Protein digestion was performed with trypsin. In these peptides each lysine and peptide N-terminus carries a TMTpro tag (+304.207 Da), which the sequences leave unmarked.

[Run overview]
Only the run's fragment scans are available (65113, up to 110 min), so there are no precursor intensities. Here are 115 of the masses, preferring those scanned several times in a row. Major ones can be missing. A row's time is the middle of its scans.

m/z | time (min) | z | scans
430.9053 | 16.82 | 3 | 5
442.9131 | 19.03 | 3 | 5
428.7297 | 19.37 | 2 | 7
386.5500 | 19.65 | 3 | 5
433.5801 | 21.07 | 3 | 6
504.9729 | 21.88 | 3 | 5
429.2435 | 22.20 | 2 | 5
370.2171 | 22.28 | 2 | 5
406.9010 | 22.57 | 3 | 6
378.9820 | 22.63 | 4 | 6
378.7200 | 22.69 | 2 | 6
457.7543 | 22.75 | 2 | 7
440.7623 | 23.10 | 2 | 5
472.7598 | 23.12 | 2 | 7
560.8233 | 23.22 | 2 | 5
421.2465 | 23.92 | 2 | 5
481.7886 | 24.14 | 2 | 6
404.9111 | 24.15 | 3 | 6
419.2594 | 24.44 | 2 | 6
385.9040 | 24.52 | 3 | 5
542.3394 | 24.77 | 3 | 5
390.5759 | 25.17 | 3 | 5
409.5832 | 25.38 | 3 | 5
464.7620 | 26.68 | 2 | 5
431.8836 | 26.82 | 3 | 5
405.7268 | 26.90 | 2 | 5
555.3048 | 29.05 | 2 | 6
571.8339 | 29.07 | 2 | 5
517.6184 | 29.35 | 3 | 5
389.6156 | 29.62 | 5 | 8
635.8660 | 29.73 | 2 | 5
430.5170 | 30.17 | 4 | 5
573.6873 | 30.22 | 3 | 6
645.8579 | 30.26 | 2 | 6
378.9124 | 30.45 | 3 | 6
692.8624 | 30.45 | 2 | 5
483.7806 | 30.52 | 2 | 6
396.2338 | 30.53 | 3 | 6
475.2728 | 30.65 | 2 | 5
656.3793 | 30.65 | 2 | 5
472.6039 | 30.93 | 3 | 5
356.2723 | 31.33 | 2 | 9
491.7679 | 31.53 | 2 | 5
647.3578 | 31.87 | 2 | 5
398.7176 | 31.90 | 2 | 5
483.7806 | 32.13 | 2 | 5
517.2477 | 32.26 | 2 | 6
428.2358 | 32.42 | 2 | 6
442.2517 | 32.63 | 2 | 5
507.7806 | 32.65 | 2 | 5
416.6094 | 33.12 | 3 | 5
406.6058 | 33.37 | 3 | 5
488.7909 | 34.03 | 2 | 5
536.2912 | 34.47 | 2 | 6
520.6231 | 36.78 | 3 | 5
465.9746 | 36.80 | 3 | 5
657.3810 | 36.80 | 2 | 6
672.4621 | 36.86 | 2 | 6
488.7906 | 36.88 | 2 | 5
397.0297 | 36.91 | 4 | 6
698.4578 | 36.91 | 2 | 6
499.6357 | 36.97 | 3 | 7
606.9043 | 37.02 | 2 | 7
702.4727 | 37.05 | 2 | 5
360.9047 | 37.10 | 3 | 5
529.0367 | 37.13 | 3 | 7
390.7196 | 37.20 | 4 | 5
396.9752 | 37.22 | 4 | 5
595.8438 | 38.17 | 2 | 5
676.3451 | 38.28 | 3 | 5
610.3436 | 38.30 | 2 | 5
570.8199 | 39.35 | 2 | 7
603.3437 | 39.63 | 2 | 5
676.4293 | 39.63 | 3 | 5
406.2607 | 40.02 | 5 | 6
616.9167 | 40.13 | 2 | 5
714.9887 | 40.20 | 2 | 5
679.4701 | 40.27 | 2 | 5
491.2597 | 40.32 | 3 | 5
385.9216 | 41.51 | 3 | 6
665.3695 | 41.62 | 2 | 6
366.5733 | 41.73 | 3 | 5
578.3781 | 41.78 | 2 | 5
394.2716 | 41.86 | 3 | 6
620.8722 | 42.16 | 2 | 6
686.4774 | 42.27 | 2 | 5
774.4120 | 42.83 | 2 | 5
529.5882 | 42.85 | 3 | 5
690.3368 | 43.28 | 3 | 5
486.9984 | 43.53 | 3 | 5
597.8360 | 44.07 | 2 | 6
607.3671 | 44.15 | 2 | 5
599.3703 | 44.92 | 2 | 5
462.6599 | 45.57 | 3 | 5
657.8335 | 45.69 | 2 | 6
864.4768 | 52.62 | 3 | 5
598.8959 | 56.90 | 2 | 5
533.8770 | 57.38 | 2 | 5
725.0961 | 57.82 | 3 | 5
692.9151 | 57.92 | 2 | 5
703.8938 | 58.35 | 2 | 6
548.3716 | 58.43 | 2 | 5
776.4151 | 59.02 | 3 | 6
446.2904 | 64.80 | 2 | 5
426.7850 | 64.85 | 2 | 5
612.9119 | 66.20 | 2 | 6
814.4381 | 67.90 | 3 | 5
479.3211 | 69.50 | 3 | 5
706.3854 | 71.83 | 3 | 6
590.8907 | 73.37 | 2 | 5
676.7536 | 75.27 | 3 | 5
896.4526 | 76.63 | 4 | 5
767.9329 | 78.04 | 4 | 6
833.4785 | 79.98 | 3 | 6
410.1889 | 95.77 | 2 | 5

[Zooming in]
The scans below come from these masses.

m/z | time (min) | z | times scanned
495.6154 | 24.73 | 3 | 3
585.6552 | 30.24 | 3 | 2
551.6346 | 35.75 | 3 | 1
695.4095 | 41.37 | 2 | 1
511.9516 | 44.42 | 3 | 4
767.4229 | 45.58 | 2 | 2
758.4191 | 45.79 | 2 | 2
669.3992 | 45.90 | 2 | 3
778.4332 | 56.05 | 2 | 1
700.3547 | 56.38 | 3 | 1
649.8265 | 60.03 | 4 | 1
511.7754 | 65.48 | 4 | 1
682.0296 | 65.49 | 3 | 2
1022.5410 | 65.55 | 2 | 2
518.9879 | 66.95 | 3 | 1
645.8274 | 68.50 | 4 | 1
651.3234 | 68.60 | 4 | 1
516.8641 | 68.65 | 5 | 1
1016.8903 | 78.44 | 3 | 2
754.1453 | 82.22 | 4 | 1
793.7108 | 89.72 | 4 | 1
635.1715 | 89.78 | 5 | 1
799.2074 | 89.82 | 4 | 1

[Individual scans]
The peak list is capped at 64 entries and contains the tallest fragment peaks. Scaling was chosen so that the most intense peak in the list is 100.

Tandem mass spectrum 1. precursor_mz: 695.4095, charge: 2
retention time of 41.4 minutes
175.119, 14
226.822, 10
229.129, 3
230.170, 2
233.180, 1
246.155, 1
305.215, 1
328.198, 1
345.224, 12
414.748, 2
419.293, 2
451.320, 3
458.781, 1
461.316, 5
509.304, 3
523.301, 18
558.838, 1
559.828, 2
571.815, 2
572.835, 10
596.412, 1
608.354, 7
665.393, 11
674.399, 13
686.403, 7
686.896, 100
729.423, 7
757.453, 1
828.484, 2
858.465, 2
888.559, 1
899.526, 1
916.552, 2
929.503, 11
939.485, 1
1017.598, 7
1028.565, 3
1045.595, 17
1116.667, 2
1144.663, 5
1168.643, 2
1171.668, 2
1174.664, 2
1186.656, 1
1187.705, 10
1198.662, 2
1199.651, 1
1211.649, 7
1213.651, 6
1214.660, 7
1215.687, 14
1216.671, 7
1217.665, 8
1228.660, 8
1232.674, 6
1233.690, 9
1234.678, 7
Peaks accounted for:
y1 175.12
y2-17 229.13
y2 246.16
intact tag 305.22
y3-17 328.20
y3 345.22
b5-17^2 414.75
b6^2 458.78
b1 461.32
b7^2 523.30
b8^2 572.84
b9^2 608.35
precursor-18^2 686.40
precursor-17^2 686.90
y7 729.42
b4-17 757.45
b5-17 828.48
y8 858.47
a6 888.56
b6-17 899.53
b6 916.55
y9 929.50
a7 1017.60
b7-17 1028.57
b7 1045.60
a8 1116.67
b8 1144.66
b9-17 1198.66
Candidate: RAELAAEVAR
Chance of being right: 0.99

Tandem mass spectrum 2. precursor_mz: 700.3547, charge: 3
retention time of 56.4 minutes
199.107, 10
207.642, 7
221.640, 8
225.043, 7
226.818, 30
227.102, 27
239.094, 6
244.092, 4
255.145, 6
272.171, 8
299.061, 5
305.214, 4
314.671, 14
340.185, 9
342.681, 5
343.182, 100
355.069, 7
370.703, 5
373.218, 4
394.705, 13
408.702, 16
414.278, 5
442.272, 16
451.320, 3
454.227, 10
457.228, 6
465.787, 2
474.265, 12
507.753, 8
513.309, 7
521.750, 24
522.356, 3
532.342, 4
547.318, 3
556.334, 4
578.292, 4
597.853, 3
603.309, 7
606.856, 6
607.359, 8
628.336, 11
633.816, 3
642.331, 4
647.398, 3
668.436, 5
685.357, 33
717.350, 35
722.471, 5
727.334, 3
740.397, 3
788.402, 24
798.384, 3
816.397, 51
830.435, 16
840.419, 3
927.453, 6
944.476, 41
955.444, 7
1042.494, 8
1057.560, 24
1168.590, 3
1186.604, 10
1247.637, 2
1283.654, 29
Peaks accounted for:
internal-TP 199.11
b1^2 221.64
internal-PE 227.10
internal-NE 244.09
y2-17 255.15
y2 272.17
intact tag 305.21
b3^2 314.67
internal-PEI 340.19
b4^2 343.18
y3 373.22
b5^2 408.70
a1 414.28
b1 442.27
internal-PEIN 454.23
b6^2 457.23
y4 474.27
b2 513.31
b7^2 521.75
b8^2 578.29
y5 603.31
b3 628.34
y11-17^2 633.82
y11^2 642.33
b4 685.36
y6 717.35
a5 788.40
b5-18 798.38
b5 816.40
y7 830.44
y8-17 927.45
y8 944.48
b7 1042.49
y9 1057.56
y10-18 1168.59
y10 1186.60
y11 1283.65
Candidate: HADGMPEININETTPR
Chance of being right: 0.99

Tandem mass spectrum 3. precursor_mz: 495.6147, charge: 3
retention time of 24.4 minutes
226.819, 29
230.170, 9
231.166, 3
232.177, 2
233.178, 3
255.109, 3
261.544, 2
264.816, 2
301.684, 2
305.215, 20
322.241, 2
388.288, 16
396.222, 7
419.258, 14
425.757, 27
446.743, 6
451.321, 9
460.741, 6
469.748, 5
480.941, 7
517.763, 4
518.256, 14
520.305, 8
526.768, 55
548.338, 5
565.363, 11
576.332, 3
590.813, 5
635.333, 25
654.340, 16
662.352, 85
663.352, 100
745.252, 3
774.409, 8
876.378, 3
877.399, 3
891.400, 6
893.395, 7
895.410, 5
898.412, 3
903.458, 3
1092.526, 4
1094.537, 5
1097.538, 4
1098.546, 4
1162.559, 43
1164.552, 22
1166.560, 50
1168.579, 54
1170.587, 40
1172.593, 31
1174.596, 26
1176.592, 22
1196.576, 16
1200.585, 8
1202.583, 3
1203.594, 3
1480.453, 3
Peaks accounted for:
intact tag 305.22
b4^2 396.22
b1 419.26
y4^2 425.76
y1 451.32
b5^2 460.74
b6^2 517.76
b2 520.31
y2-17 548.34
y2 565.36
b3 635.33
b4-17 774.41
b5-17 903.46
Candidate: NTDRENK
Chance of being right: 0.90

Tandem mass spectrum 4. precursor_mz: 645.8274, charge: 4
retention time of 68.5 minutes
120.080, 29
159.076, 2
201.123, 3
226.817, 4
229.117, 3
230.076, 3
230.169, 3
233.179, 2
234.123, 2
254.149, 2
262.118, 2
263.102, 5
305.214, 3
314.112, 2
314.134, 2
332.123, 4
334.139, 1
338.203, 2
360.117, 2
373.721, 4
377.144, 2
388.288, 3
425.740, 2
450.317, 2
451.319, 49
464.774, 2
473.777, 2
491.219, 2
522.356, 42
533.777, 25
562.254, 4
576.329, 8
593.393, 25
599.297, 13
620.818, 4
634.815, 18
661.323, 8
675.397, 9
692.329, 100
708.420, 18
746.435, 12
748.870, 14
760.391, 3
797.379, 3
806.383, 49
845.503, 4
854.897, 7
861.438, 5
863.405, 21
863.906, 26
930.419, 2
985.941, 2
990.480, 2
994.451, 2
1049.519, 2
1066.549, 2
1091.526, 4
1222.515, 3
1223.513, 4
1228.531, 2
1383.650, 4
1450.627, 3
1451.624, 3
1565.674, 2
Peaks accounted for:
immonium F 120.08
internal-DL-28 201.12
internal-DL 229.12
internal-DN 230.08
internal-NF-28 234.12
internal-NF 262.12
internal-FD 263.10
intact tag 305.21
internal-FDA 334.14
internal-DNF 377.14
b4^2 425.74
y1 451.32
y2 522.36
b6^2 533.78
y3 593.39
b7^2 599.30
b8^2 634.82
b9^2 692.33
y4 708.42
b10^2 748.87
b11-18^2 797.38
b11^2 806.38
b12-17^2 854.90
b12^2 863.41
b12^2 M+1 863.91
b14-17^2 985.94
b14^2 994.45
b6-17 1049.52
b6 1066.55
b9 1383.65
Candidate: YRPETDMADLDNFDAAK
Chance of being right: 0.99

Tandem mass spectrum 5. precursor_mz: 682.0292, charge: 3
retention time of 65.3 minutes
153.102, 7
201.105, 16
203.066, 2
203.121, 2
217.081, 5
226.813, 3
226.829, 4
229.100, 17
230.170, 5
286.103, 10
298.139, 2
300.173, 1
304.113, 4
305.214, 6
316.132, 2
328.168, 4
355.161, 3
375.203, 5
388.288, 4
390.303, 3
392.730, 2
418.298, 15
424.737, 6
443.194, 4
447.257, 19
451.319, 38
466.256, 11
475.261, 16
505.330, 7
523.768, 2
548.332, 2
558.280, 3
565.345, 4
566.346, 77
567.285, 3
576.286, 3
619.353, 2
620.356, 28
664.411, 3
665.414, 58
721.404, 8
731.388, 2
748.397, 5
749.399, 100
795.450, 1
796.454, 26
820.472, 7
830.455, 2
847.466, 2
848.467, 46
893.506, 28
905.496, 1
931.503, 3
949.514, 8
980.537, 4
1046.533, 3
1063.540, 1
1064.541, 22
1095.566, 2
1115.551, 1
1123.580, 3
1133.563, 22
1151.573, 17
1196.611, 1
Peaks accounted for:
internal-PM-28 201.11
internal-SD 203.07
internal-TD 217.08
internal-PM 229.10
internal-TDS-18 286.10
internal-TDS 304.11
intact tag 305.21
internal-SPM 316.13
internal-PMV 328.17
a1 390.30
b1 418.30
internal-PMVD 443.19
y5^2 447.26
y1 451.32
b2 505.33
y2-18 548.33
y2 566.35
b3 620.36
y3 665.41
a4 721.40
b4-18 731.39
b4 749.40
y4 796.45
a5 820.47
b5-18 830.46
b5 848.47
y5 893.51
b6-18 931.50
b6 949.51
y6 980.54
b7-18 1046.53
b7 1064.54
y7 1095.57
a8 1123.58
b8-18 1133.56
b8 1151.57
y8 1196.61
Candidate: LSDEVTDSPMVDK
Chance of being right: 0.99

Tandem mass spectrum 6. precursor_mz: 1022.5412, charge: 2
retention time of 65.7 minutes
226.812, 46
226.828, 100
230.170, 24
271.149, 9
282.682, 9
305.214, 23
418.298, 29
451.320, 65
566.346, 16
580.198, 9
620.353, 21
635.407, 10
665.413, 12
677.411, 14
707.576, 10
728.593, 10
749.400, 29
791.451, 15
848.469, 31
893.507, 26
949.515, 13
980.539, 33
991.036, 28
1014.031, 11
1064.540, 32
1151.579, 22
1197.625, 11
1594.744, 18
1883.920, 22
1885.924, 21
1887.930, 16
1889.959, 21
The same neutral mass as scan 5, at another charge and at about the same time. Recurring here: that scan's b6, b7, b8, y1, y2, y3, y5 and y6.
Peaks accounted for:
intact tag 305.21
b1 418.30
y1 451.32
y2 566.35
b3 620.35
y3 665.41
b4 749.40
b5 848.47
y5 893.51
b6 949.52
y6 980.54
precursor-17^2 1014.03
b7 1064.54
b8 1151.58
Candidate: LSDEVTDSPMVDK
Chance of being right: 0.99

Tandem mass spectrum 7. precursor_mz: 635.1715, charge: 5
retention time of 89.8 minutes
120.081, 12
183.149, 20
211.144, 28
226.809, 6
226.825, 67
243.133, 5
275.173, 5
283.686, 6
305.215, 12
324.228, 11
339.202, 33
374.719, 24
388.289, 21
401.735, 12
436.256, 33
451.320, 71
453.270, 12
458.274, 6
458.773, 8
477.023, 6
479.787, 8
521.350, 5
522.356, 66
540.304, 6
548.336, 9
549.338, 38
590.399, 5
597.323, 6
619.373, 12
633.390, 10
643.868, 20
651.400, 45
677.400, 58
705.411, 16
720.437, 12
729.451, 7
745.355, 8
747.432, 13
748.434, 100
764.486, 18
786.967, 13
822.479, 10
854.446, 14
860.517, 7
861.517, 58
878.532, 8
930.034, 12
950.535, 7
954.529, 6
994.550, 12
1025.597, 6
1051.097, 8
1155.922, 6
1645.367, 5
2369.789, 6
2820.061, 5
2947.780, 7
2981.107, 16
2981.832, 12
Peaks accounted for:
immonium F 120.08
internal-LP-28 183.15
internal-LP 211.14
internal-IE 243.13
intact tag 305.22
internal-LPL 324.23
b1 436.26
y1 451.32
internal-PLIE 453.27
a2 521.35
y2 522.36
internal-PLIES 540.30
internal-DK 548.34
b2 549.34
internal-PLIESG 597.32
internal-ADK 619.37
y3-18 633.39
y3 651.40
b3 677.40
y7-18^2 720.44
y7^2 729.45
b4 748.43
y4 764.49
y8^2 786.97
y9^2 822.48
y5-18 860.52
b5 861.52
y5 878.53
y12^2 930.03
y13^2 994.55
y6 1025.60
y14^2 1051.10
Candidate: MLQALPLIESGAADKFNLEAK
Chance of being right: 0.99

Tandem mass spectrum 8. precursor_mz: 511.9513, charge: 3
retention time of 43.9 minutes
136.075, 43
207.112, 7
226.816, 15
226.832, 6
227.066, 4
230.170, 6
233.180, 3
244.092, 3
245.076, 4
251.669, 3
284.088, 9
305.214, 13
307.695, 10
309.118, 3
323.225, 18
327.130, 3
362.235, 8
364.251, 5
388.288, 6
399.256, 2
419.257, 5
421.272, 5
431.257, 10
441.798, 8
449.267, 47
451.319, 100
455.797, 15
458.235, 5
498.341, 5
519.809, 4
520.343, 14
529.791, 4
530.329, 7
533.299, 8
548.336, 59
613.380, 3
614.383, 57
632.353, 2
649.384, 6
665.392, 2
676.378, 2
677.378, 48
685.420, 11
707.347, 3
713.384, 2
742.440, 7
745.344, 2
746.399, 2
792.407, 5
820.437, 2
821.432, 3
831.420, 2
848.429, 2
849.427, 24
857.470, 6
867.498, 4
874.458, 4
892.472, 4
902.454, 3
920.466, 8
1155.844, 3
Peaks accounted for:
immonium Y 136.08
internal-EN[Deamidated]-18 227.07
internal-N[Deamidated]GA 244.09
internal-EN[Deamidated] 245.08
intact tag 305.21
y2^2 307.70
b1 362.24
a2 421.27
b2-18 431.26
b2 449.27
y1 451.32
a3 520.34
b3-18 530.33
b3 548.34
y2 614.38
a4 649.38
b4 677.38
y3 685.42
y4 742.44
b5 792.41
a6 821.43
b6-18 831.42
b6 849.43
y5 857.47
a7 892.47
b7-18 902.45
b7 920.47
Candidate: GSVEN[Deamidated]GAYK
Chance of being right: 0.99

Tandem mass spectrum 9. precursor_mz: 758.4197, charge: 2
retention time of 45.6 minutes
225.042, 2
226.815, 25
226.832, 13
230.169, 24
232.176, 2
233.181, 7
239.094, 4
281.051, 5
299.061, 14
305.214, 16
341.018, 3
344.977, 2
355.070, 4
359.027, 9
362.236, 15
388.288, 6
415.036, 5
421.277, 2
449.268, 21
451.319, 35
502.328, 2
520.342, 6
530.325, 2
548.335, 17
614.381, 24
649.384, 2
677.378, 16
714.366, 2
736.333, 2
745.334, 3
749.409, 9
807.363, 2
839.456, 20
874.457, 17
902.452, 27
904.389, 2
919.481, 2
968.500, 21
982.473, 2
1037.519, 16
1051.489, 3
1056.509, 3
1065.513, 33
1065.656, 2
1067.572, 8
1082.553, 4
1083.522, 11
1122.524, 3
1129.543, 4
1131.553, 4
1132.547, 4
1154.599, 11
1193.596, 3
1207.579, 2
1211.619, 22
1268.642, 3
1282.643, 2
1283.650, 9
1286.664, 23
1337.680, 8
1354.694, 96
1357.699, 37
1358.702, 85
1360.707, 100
Against scan 8, this peptide measures about 18.01 Da lighter. Recurring here: that scan's b1, b2, b3, b4, y1 and y2. Moved by the same mass: scan 8's b7 to 902.45, y5 to 839.46.
Peaks accounted for:
intact tag 305.21
b1 362.24
a2 421.28
b2 449.27
y1 451.32
a3 520.34
b3-18 530.33
b3 548.34
y2 614.38
a4 649.38
b4 677.38
precursor-18^2 749.41
y5 839.46
a7 874.46
b7 902.45
y6 968.50
a8 1037.52
b8 1065.51
y7 1067.57
y8 1154.60
Candidate: GSVEN[Ammonia-loss]GAYK
Chance of being right: 0.70

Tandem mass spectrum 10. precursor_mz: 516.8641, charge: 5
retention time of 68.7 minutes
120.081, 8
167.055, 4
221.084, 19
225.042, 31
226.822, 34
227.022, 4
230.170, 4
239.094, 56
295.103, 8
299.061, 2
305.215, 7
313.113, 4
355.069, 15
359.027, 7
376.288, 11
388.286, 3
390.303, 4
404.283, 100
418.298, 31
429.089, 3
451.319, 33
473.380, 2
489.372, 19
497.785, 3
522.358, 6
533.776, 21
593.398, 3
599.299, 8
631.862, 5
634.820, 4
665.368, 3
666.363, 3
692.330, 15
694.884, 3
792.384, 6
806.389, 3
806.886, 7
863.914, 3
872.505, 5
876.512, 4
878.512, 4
The same neutral mass as scan 4, in a different charge state and at about the same time. The peaks in common include that scan's b6^2, b7^2, b8^2, b9^2, b11^2, y1, y2 and y3.
Peaks accounted for:
immonium F 120.08
intact tag 305.22
y1 451.32
y2 522.36
b6^2 533.78
y3 593.40
b7^2 599.30
b8^2 634.82
b9^2 692.33
b11^2 806.39
y12-17^2 806.89
Candidate: YRPETDMADLDNFDAAK
Chance of being right: 0.99

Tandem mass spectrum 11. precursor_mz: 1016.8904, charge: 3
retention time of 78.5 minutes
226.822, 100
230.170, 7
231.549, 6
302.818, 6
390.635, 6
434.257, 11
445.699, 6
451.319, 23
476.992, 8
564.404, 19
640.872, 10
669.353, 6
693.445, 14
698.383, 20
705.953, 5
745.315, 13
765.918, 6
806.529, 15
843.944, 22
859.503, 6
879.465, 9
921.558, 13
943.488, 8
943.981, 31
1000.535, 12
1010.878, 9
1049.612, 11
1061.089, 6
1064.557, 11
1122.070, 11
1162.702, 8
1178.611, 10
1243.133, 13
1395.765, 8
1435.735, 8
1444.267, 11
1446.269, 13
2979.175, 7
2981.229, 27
Peaks accounted for:
b1 434.26
y1 451.32
y2 564.40
b6^2 640.87
y3 693.45
b7^2 698.38
y4 806.53
b9^2 843.94
b10^2 879.47
y5 921.56
b11^2 943.98
b12^2 1000.54
precursor-18^3 1010.88
y6 1049.61
b13^2 1064.56
b14^2 1122.07
y7 1162.70
b15^2 1178.61
b16^2 1243.13
b7 1395.77
Candidate: ELGEKDDYQAELQDLEIK
Chance of being right: 0.99

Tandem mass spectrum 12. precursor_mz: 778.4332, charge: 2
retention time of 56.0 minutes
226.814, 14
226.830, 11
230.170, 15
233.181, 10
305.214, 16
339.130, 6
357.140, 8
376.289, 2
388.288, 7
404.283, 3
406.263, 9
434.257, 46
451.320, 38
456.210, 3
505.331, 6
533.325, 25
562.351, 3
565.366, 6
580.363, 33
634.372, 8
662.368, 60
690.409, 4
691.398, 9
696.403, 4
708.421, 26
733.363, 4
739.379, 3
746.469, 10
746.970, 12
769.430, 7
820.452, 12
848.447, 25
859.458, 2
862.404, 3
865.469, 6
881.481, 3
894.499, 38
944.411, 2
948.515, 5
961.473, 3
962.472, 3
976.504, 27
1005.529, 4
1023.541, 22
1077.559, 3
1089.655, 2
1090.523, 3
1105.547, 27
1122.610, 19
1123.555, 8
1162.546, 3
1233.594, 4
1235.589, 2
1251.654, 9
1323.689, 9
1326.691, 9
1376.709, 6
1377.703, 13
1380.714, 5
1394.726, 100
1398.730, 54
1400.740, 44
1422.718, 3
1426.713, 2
Peaks accounted for:
intact tag 305.21
a1 406.26
b1 434.26
y1 451.32
a2 505.33
b2 533.33
y2-18 562.35
y2 580.36
a3 634.37
b3 662.37
y3-18 690.41
y3-17 691.40
y3 708.42
precursor-18^2 769.43
a4 820.45
b4 848.45
y4 894.50
a5 948.52
b5 976.50
y5-18 1005.53
y5 1023.54
a6 1077.56
b6 1105.55
y6 1122.61
Candidate: EVEWQEK
Chance of being right: 0.99

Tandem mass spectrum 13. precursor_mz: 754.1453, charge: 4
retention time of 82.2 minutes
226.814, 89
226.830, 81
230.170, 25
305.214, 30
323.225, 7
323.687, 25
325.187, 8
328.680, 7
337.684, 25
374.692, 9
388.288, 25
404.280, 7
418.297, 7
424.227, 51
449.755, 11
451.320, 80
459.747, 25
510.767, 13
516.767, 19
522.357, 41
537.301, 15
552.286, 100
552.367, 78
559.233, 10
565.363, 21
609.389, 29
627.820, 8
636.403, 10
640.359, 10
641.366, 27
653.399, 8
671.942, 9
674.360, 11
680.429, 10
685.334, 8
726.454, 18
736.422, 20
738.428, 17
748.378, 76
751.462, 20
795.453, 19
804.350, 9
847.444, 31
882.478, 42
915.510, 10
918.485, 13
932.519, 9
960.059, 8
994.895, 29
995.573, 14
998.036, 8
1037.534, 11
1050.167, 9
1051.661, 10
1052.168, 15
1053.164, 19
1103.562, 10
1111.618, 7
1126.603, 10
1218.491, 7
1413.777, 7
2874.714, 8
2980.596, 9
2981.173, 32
Peaks accounted for:
intact tag 305.21
y1 451.32
y2 522.36
y3 609.39
y4 738.43
b5 748.38
y5 795.45
b6 847.44
y6 882.48
b7 918.49
y7 995.57
b9 1103.56
y8 1126.60
Candidate: AEAGDVANAILDGTDAVMLSGESAK
Chance of being right: 0.99

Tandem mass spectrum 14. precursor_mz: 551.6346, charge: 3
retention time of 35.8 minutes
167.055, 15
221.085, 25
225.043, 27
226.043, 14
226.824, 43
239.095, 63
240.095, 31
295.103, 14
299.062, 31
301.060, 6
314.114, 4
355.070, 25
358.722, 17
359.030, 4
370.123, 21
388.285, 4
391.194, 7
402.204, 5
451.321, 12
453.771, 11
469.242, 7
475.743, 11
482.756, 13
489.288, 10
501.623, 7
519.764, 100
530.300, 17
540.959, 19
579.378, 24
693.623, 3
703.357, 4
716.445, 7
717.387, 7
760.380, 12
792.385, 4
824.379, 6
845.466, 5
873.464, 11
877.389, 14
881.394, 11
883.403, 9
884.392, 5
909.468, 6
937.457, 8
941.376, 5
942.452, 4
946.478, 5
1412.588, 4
Peaks accounted for:
y4^2 358.72
y1 451.32
precursor-64^3 530.30
y3 579.38
b4-64 703.36
y4 716.45
b5-64 760.38
b5 824.38
b6-64 873.46
a6 909.47
b6 937.46
Candidate: GM[Oxidation]EEGLHGAK
Chance of being right: 0.90

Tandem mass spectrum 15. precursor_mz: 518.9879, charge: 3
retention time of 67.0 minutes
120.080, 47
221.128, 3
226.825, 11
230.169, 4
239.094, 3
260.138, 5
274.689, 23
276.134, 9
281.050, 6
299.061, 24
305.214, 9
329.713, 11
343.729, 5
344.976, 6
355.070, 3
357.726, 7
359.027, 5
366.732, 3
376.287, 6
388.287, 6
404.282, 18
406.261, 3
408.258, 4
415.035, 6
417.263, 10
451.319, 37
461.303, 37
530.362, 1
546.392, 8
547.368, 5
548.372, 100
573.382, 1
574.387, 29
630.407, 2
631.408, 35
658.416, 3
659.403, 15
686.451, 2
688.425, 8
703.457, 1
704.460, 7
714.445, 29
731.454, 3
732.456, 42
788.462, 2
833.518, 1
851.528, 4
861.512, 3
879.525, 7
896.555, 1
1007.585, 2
Peaks accounted for:
immonium F 120.08
y2^2 274.69
internal-FQ 276.13
intact tag 305.21
a1 376.29
b1 404.28
y1 451.32
b2 461.30
y2-18 530.36
a3 546.39
y2 548.37
b3 574.39
b4 631.41
y3-18 658.42
y3-17 659.40
a5 704.46
b5-18 714.45
b5 732.46
a6 851.53
b6-18 861.51
b6 879.53
b7 1007.59
Candidate: VGIGTFQPK
Chance of being right: 0.99

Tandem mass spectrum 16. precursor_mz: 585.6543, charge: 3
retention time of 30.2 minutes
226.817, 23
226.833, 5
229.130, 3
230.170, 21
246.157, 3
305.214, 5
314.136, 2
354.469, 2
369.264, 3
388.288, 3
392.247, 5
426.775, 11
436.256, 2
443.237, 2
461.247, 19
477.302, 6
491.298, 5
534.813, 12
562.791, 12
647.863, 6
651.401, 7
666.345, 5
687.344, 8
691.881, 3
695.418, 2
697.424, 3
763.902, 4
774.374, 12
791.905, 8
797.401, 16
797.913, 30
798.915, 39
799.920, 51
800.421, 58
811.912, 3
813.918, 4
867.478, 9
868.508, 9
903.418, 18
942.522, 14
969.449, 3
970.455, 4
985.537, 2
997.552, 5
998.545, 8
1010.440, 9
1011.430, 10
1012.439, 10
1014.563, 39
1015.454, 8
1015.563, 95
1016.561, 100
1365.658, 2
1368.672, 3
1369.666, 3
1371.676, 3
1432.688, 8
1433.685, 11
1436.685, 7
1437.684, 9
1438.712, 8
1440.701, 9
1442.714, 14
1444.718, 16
Peaks accounted for:
y2-17 229.13
y2 246.16
intact tag 305.21
b1^2 369.26
b2^2 426.78
y4-18 443.24
y4 461.25
b3^2 491.30
b4^2 534.81
b6^2 647.86
y6 687.34
y7 774.37
y8 903.42
Candidate: KDESPESQAR
Chance of being right: 0.90

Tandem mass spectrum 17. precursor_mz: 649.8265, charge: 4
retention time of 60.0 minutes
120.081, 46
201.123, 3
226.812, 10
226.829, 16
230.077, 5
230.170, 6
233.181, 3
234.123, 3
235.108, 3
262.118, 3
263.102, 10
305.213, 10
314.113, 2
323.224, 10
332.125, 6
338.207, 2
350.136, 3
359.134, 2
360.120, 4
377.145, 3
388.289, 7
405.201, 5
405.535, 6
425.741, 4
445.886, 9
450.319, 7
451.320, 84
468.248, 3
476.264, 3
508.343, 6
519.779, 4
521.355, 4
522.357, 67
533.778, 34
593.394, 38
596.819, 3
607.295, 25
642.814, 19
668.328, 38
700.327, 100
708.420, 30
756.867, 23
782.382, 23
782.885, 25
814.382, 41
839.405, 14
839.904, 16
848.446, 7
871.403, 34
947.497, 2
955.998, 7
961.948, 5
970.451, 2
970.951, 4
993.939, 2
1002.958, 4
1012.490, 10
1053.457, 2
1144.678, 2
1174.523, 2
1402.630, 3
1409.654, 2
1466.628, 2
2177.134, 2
Against scan 10, this peptide measures about 15.99 Da heavier. Shared peaks include that scan's b6^2, y1, y2 and y3. Shifted by that mass, divided by the ion's charge: that scan's b7^2 to 607.30, b8^2 to 642.81, b9^2 to 700.33, b11^2 to 814.38.
Peaks accounted for:
immonium F 120.08
internal-DN 230.08
internal-NF-28 234.12
internal-FD-28 235.11
internal-NF 262.12
internal-FD 263.10
intact tag 305.21
internal-DNF 377.15
b4^2 425.74
y1 451.32
b5^2 476.26
y2 522.36
b6^2 533.78
y3 593.39
b7^2 607.30
b8^2 642.81
b9^2 700.33
y4 708.42
b10^2 756.87
b11^2 814.38
b12^2 871.40
b14-17^2 993.94
Candidate: YRPETDM[Oxidation]ADLDNFDAAK
Chance of being right: 0.99

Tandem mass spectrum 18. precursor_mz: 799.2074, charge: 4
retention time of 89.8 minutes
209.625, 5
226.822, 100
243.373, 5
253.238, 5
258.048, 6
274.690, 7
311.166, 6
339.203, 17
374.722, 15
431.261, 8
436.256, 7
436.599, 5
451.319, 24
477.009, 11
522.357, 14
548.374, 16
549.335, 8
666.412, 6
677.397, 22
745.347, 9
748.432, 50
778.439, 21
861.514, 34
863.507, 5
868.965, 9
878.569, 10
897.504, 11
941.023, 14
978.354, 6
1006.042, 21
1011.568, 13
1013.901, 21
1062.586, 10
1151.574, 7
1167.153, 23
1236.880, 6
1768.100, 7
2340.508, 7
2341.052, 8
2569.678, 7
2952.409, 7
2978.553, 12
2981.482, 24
Peaks accounted for:
b1 436.26
y1 451.32
y2 522.36
b2 549.34
b3 677.40
b4 748.43
y16^3 778.44
b5 861.51
y11^2 897.50
y12^2 941.02
y16^2 1167.15
Candidate: MLQALPLIESGAADKFNLEAK with a sodium ion in place of a proton (+21.982 Da) (unlocalised)
Chance of being right: 0.40

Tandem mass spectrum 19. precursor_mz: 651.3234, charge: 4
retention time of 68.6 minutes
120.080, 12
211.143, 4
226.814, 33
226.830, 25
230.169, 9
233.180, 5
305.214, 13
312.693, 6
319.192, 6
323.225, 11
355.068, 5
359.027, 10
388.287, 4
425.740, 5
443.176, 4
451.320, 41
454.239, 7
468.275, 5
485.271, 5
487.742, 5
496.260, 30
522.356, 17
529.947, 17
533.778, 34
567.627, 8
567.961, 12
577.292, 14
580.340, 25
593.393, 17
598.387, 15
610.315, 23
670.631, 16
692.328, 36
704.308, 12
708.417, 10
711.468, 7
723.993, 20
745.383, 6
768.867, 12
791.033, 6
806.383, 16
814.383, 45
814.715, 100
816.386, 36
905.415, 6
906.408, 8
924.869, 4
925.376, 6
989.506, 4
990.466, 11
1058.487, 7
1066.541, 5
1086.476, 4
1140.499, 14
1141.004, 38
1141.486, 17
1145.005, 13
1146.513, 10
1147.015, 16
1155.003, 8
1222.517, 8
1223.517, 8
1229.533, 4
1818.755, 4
Against scan 10, this peptide measures about 21.98 Da heavier. Recurring here: that scan's b6^2, b9^2, b11^2, y1, y2 and y3.
Peaks accounted for:
immonium F 120.08
intact tag 305.21
b2^2 312.69
b4^2 425.74
internal-PETD 443.18
y1 451.32
b1 468.28
y6-17^2 487.74
y6^2 496.26
y2 522.36
b6^2 533.78
y3 593.39
y8^2 610.32
b9^2 692.33
y11^2 768.87
b11^2 806.38
b6 1066.54
Candidate: YRPETDMADLDNFDAAK and a sodium ion in place of a proton (+21.982 Da), position not fixed by the fragments
Chance of being right: 0.90

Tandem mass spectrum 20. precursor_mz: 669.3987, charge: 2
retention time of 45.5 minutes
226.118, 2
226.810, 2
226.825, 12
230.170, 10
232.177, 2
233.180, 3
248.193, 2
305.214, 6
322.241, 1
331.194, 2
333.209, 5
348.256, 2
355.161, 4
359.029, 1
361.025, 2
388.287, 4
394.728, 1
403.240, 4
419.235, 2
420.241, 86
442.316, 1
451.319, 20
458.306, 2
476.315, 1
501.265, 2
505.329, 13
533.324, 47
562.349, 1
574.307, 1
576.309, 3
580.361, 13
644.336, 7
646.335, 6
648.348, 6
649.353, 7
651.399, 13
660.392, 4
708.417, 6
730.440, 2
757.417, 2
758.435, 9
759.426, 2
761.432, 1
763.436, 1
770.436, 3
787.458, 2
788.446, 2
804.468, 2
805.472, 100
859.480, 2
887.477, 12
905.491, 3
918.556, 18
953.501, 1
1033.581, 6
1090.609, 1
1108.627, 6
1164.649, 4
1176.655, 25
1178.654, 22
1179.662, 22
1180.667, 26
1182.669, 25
Peaks accounted for:
intact tag 305.21
b1 420.24
y1 451.32
y2-18 562.35
y2 580.36
y3 651.40
precursor-18^2 660.39
a5 730.44
b5 758.44
a6 859.48
b6 887.48
y6 918.56
Candidate: DPGLAEK
Chance of being right: 0.75

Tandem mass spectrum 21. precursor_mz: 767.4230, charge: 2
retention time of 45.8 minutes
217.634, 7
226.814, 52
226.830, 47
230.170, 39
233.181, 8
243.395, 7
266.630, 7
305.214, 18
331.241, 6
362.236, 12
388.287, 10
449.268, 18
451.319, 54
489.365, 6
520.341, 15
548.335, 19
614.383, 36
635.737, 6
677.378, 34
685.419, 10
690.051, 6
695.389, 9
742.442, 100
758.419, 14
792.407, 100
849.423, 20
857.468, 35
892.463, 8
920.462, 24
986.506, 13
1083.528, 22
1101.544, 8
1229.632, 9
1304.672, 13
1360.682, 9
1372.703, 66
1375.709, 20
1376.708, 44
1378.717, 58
Same neutral mass as scan 8, at another charge, but 2 min later. Recurring here: that scan's b5, b6, b7, y1, y2, y3, y4 and y5.
Peaks accounted for:
intact tag 305.21
b1 362.24
b2 449.27
y1 451.32
a3 520.34
b3 548.34
y2 614.38
b4 677.38
y3 685.42
y4 742.44
precursor-18^2 758.42
b5 792.41
b6 849.42
y5 857.47
a7 892.46
b7 920.46
y6 986.51
b8 1083.53
Candidate: GSVEN[Deamidated]GAYK
Chance of being right: 0.99

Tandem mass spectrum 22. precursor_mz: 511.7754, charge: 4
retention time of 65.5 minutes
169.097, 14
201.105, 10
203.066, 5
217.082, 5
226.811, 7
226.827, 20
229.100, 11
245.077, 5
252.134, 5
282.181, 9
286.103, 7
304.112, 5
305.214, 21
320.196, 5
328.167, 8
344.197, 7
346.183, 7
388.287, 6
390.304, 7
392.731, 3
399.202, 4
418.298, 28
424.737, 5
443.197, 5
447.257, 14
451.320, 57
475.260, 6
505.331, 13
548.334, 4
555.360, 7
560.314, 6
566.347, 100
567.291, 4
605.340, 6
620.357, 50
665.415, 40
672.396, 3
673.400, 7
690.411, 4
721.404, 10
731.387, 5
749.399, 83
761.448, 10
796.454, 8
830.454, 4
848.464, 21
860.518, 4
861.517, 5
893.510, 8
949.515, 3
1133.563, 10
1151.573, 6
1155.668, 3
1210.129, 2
The same neutral mass as scan 6, in a different charge state and at about the same time. Recurring here: scan 6's b4, b5, b6, b8, y1, y2, y3 and y5.
Peaks accounted for:
internal-PM-28 201.11
internal-SD 203.07
internal-TD 217.08
internal-PM 229.10
internal-DE 245.08
internal-TDS-18 286.10
internal-TDS 304.11
intact tag 305.21
internal-PMV 328.17
a1 390.30
b1 418.30
internal-PMVD 443.20
y5^2 447.26
y1 451.32
b2 505.33
y2-18 548.33
y2 566.35
b3 620.36
y3 665.42
a4 721.40
b4-18 731.39
b4 749.40
y4 796.45
b5-18 830.45
b5 848.46
y5 893.51
b6 949.52
b8-18 1133.56
b8 1151.57
Candidate: LSDEVTDSPMVDK
Chance of being right: 0.99

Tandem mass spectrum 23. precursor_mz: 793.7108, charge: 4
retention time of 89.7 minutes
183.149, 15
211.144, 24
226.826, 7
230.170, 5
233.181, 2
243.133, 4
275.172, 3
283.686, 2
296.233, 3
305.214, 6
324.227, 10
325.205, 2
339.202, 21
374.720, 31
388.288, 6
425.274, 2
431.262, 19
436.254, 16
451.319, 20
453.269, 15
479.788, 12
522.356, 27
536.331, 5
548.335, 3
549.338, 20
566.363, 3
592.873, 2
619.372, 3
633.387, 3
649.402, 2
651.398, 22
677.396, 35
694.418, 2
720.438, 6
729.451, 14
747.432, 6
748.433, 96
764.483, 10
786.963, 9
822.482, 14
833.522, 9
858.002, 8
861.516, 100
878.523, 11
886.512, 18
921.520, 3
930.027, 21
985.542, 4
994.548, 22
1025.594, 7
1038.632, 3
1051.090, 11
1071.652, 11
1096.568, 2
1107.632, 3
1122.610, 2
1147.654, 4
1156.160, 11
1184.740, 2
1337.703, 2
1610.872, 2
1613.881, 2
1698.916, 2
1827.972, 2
The same neutral mass as scan 7, in a different charge state and at about the same time. The peaks in common include that scan's y5, y6, y7^2, y8^2, y9^2, y12^2, y13^2 and y14^2.
Peaks accounted for:
internal-LP-28 183.15
internal-LP 211.14
internal-IE 243.13
intact tag 305.21
internal-LPL 324.23
b1 436.25
y1 451.32
internal-PLIE 453.27
y2 522.36
internal-DK 548.34
b2 549.34
internal-ADK 619.37
y3-18 633.39
a3 649.40
y3 651.40
b3 677.40
internal-KFN 694.42
y7-18^2 720.44
y7^2 729.45
b4 748.43
y4 764.48
y8^2 786.96
y9^2 822.48
a5 833.52
y10^2 858.00
b5 861.52
y5 878.52
y11^2 886.51
y12-17^2 921.52
y12^2 930.03
y13-18^2 985.54
y13^2 994.55
y6 1025.59
y14^2 1051.09
b7 1071.65
y15^2 1107.63
b16^2 1147.65
y16^2 1156.16
b8 1184.74
Candidate: MLQALPLIESGAADKFNLEAK
Chance of being right: 0.99

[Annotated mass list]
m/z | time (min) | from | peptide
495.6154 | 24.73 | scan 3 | NTDRENK
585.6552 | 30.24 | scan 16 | KDESPESQAR
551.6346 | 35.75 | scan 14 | GM[Oxidation]EEGLHGAK
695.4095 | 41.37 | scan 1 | RAELAAEVAR
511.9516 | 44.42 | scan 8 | GSVEN[Deamidated]GAYK
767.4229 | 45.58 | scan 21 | GSVEN[Deamidated]GAYK
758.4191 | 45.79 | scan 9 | GSVEN[Ammonia-loss]GAYK (uncertain)
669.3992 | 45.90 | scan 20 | DPGLAEK (uncertain)
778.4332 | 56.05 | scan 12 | EVEWQEK
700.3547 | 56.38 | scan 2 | HADGMPEININETTPR
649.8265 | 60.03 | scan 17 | YRPETDM[Oxidation]ADLDNFDAAK
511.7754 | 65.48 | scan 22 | LSDEVTDSPMVDK
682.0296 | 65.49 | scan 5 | LSDEVTDSPMVDK
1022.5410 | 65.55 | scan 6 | LSDEVTDSPMVDK
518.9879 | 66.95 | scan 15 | VGIGTFQPK
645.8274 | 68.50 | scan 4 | YRPETDMADLDNFDAAK
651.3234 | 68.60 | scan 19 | YRPETDMADLDNFDAAK and a sodium ion in place of a proton (+21.982 Da), position not fixed by the fragments
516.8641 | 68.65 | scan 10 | YRPETDMADLDNFDAAK
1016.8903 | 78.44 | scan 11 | ELGEKDDYQAELQDLEIK
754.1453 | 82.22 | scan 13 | AEAGDVANAILDGTDAVMLSGESAK
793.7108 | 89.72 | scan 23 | MLQALPLIESGAADKFNLEAK
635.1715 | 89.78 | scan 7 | MLQALPLIESGAADKFNLEAK
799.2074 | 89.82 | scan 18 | MLQALPLIESGAADKFNLEAK and a sodium ion in place of a proton (+21.982 Da), position not fixed by the fragments (only a guess)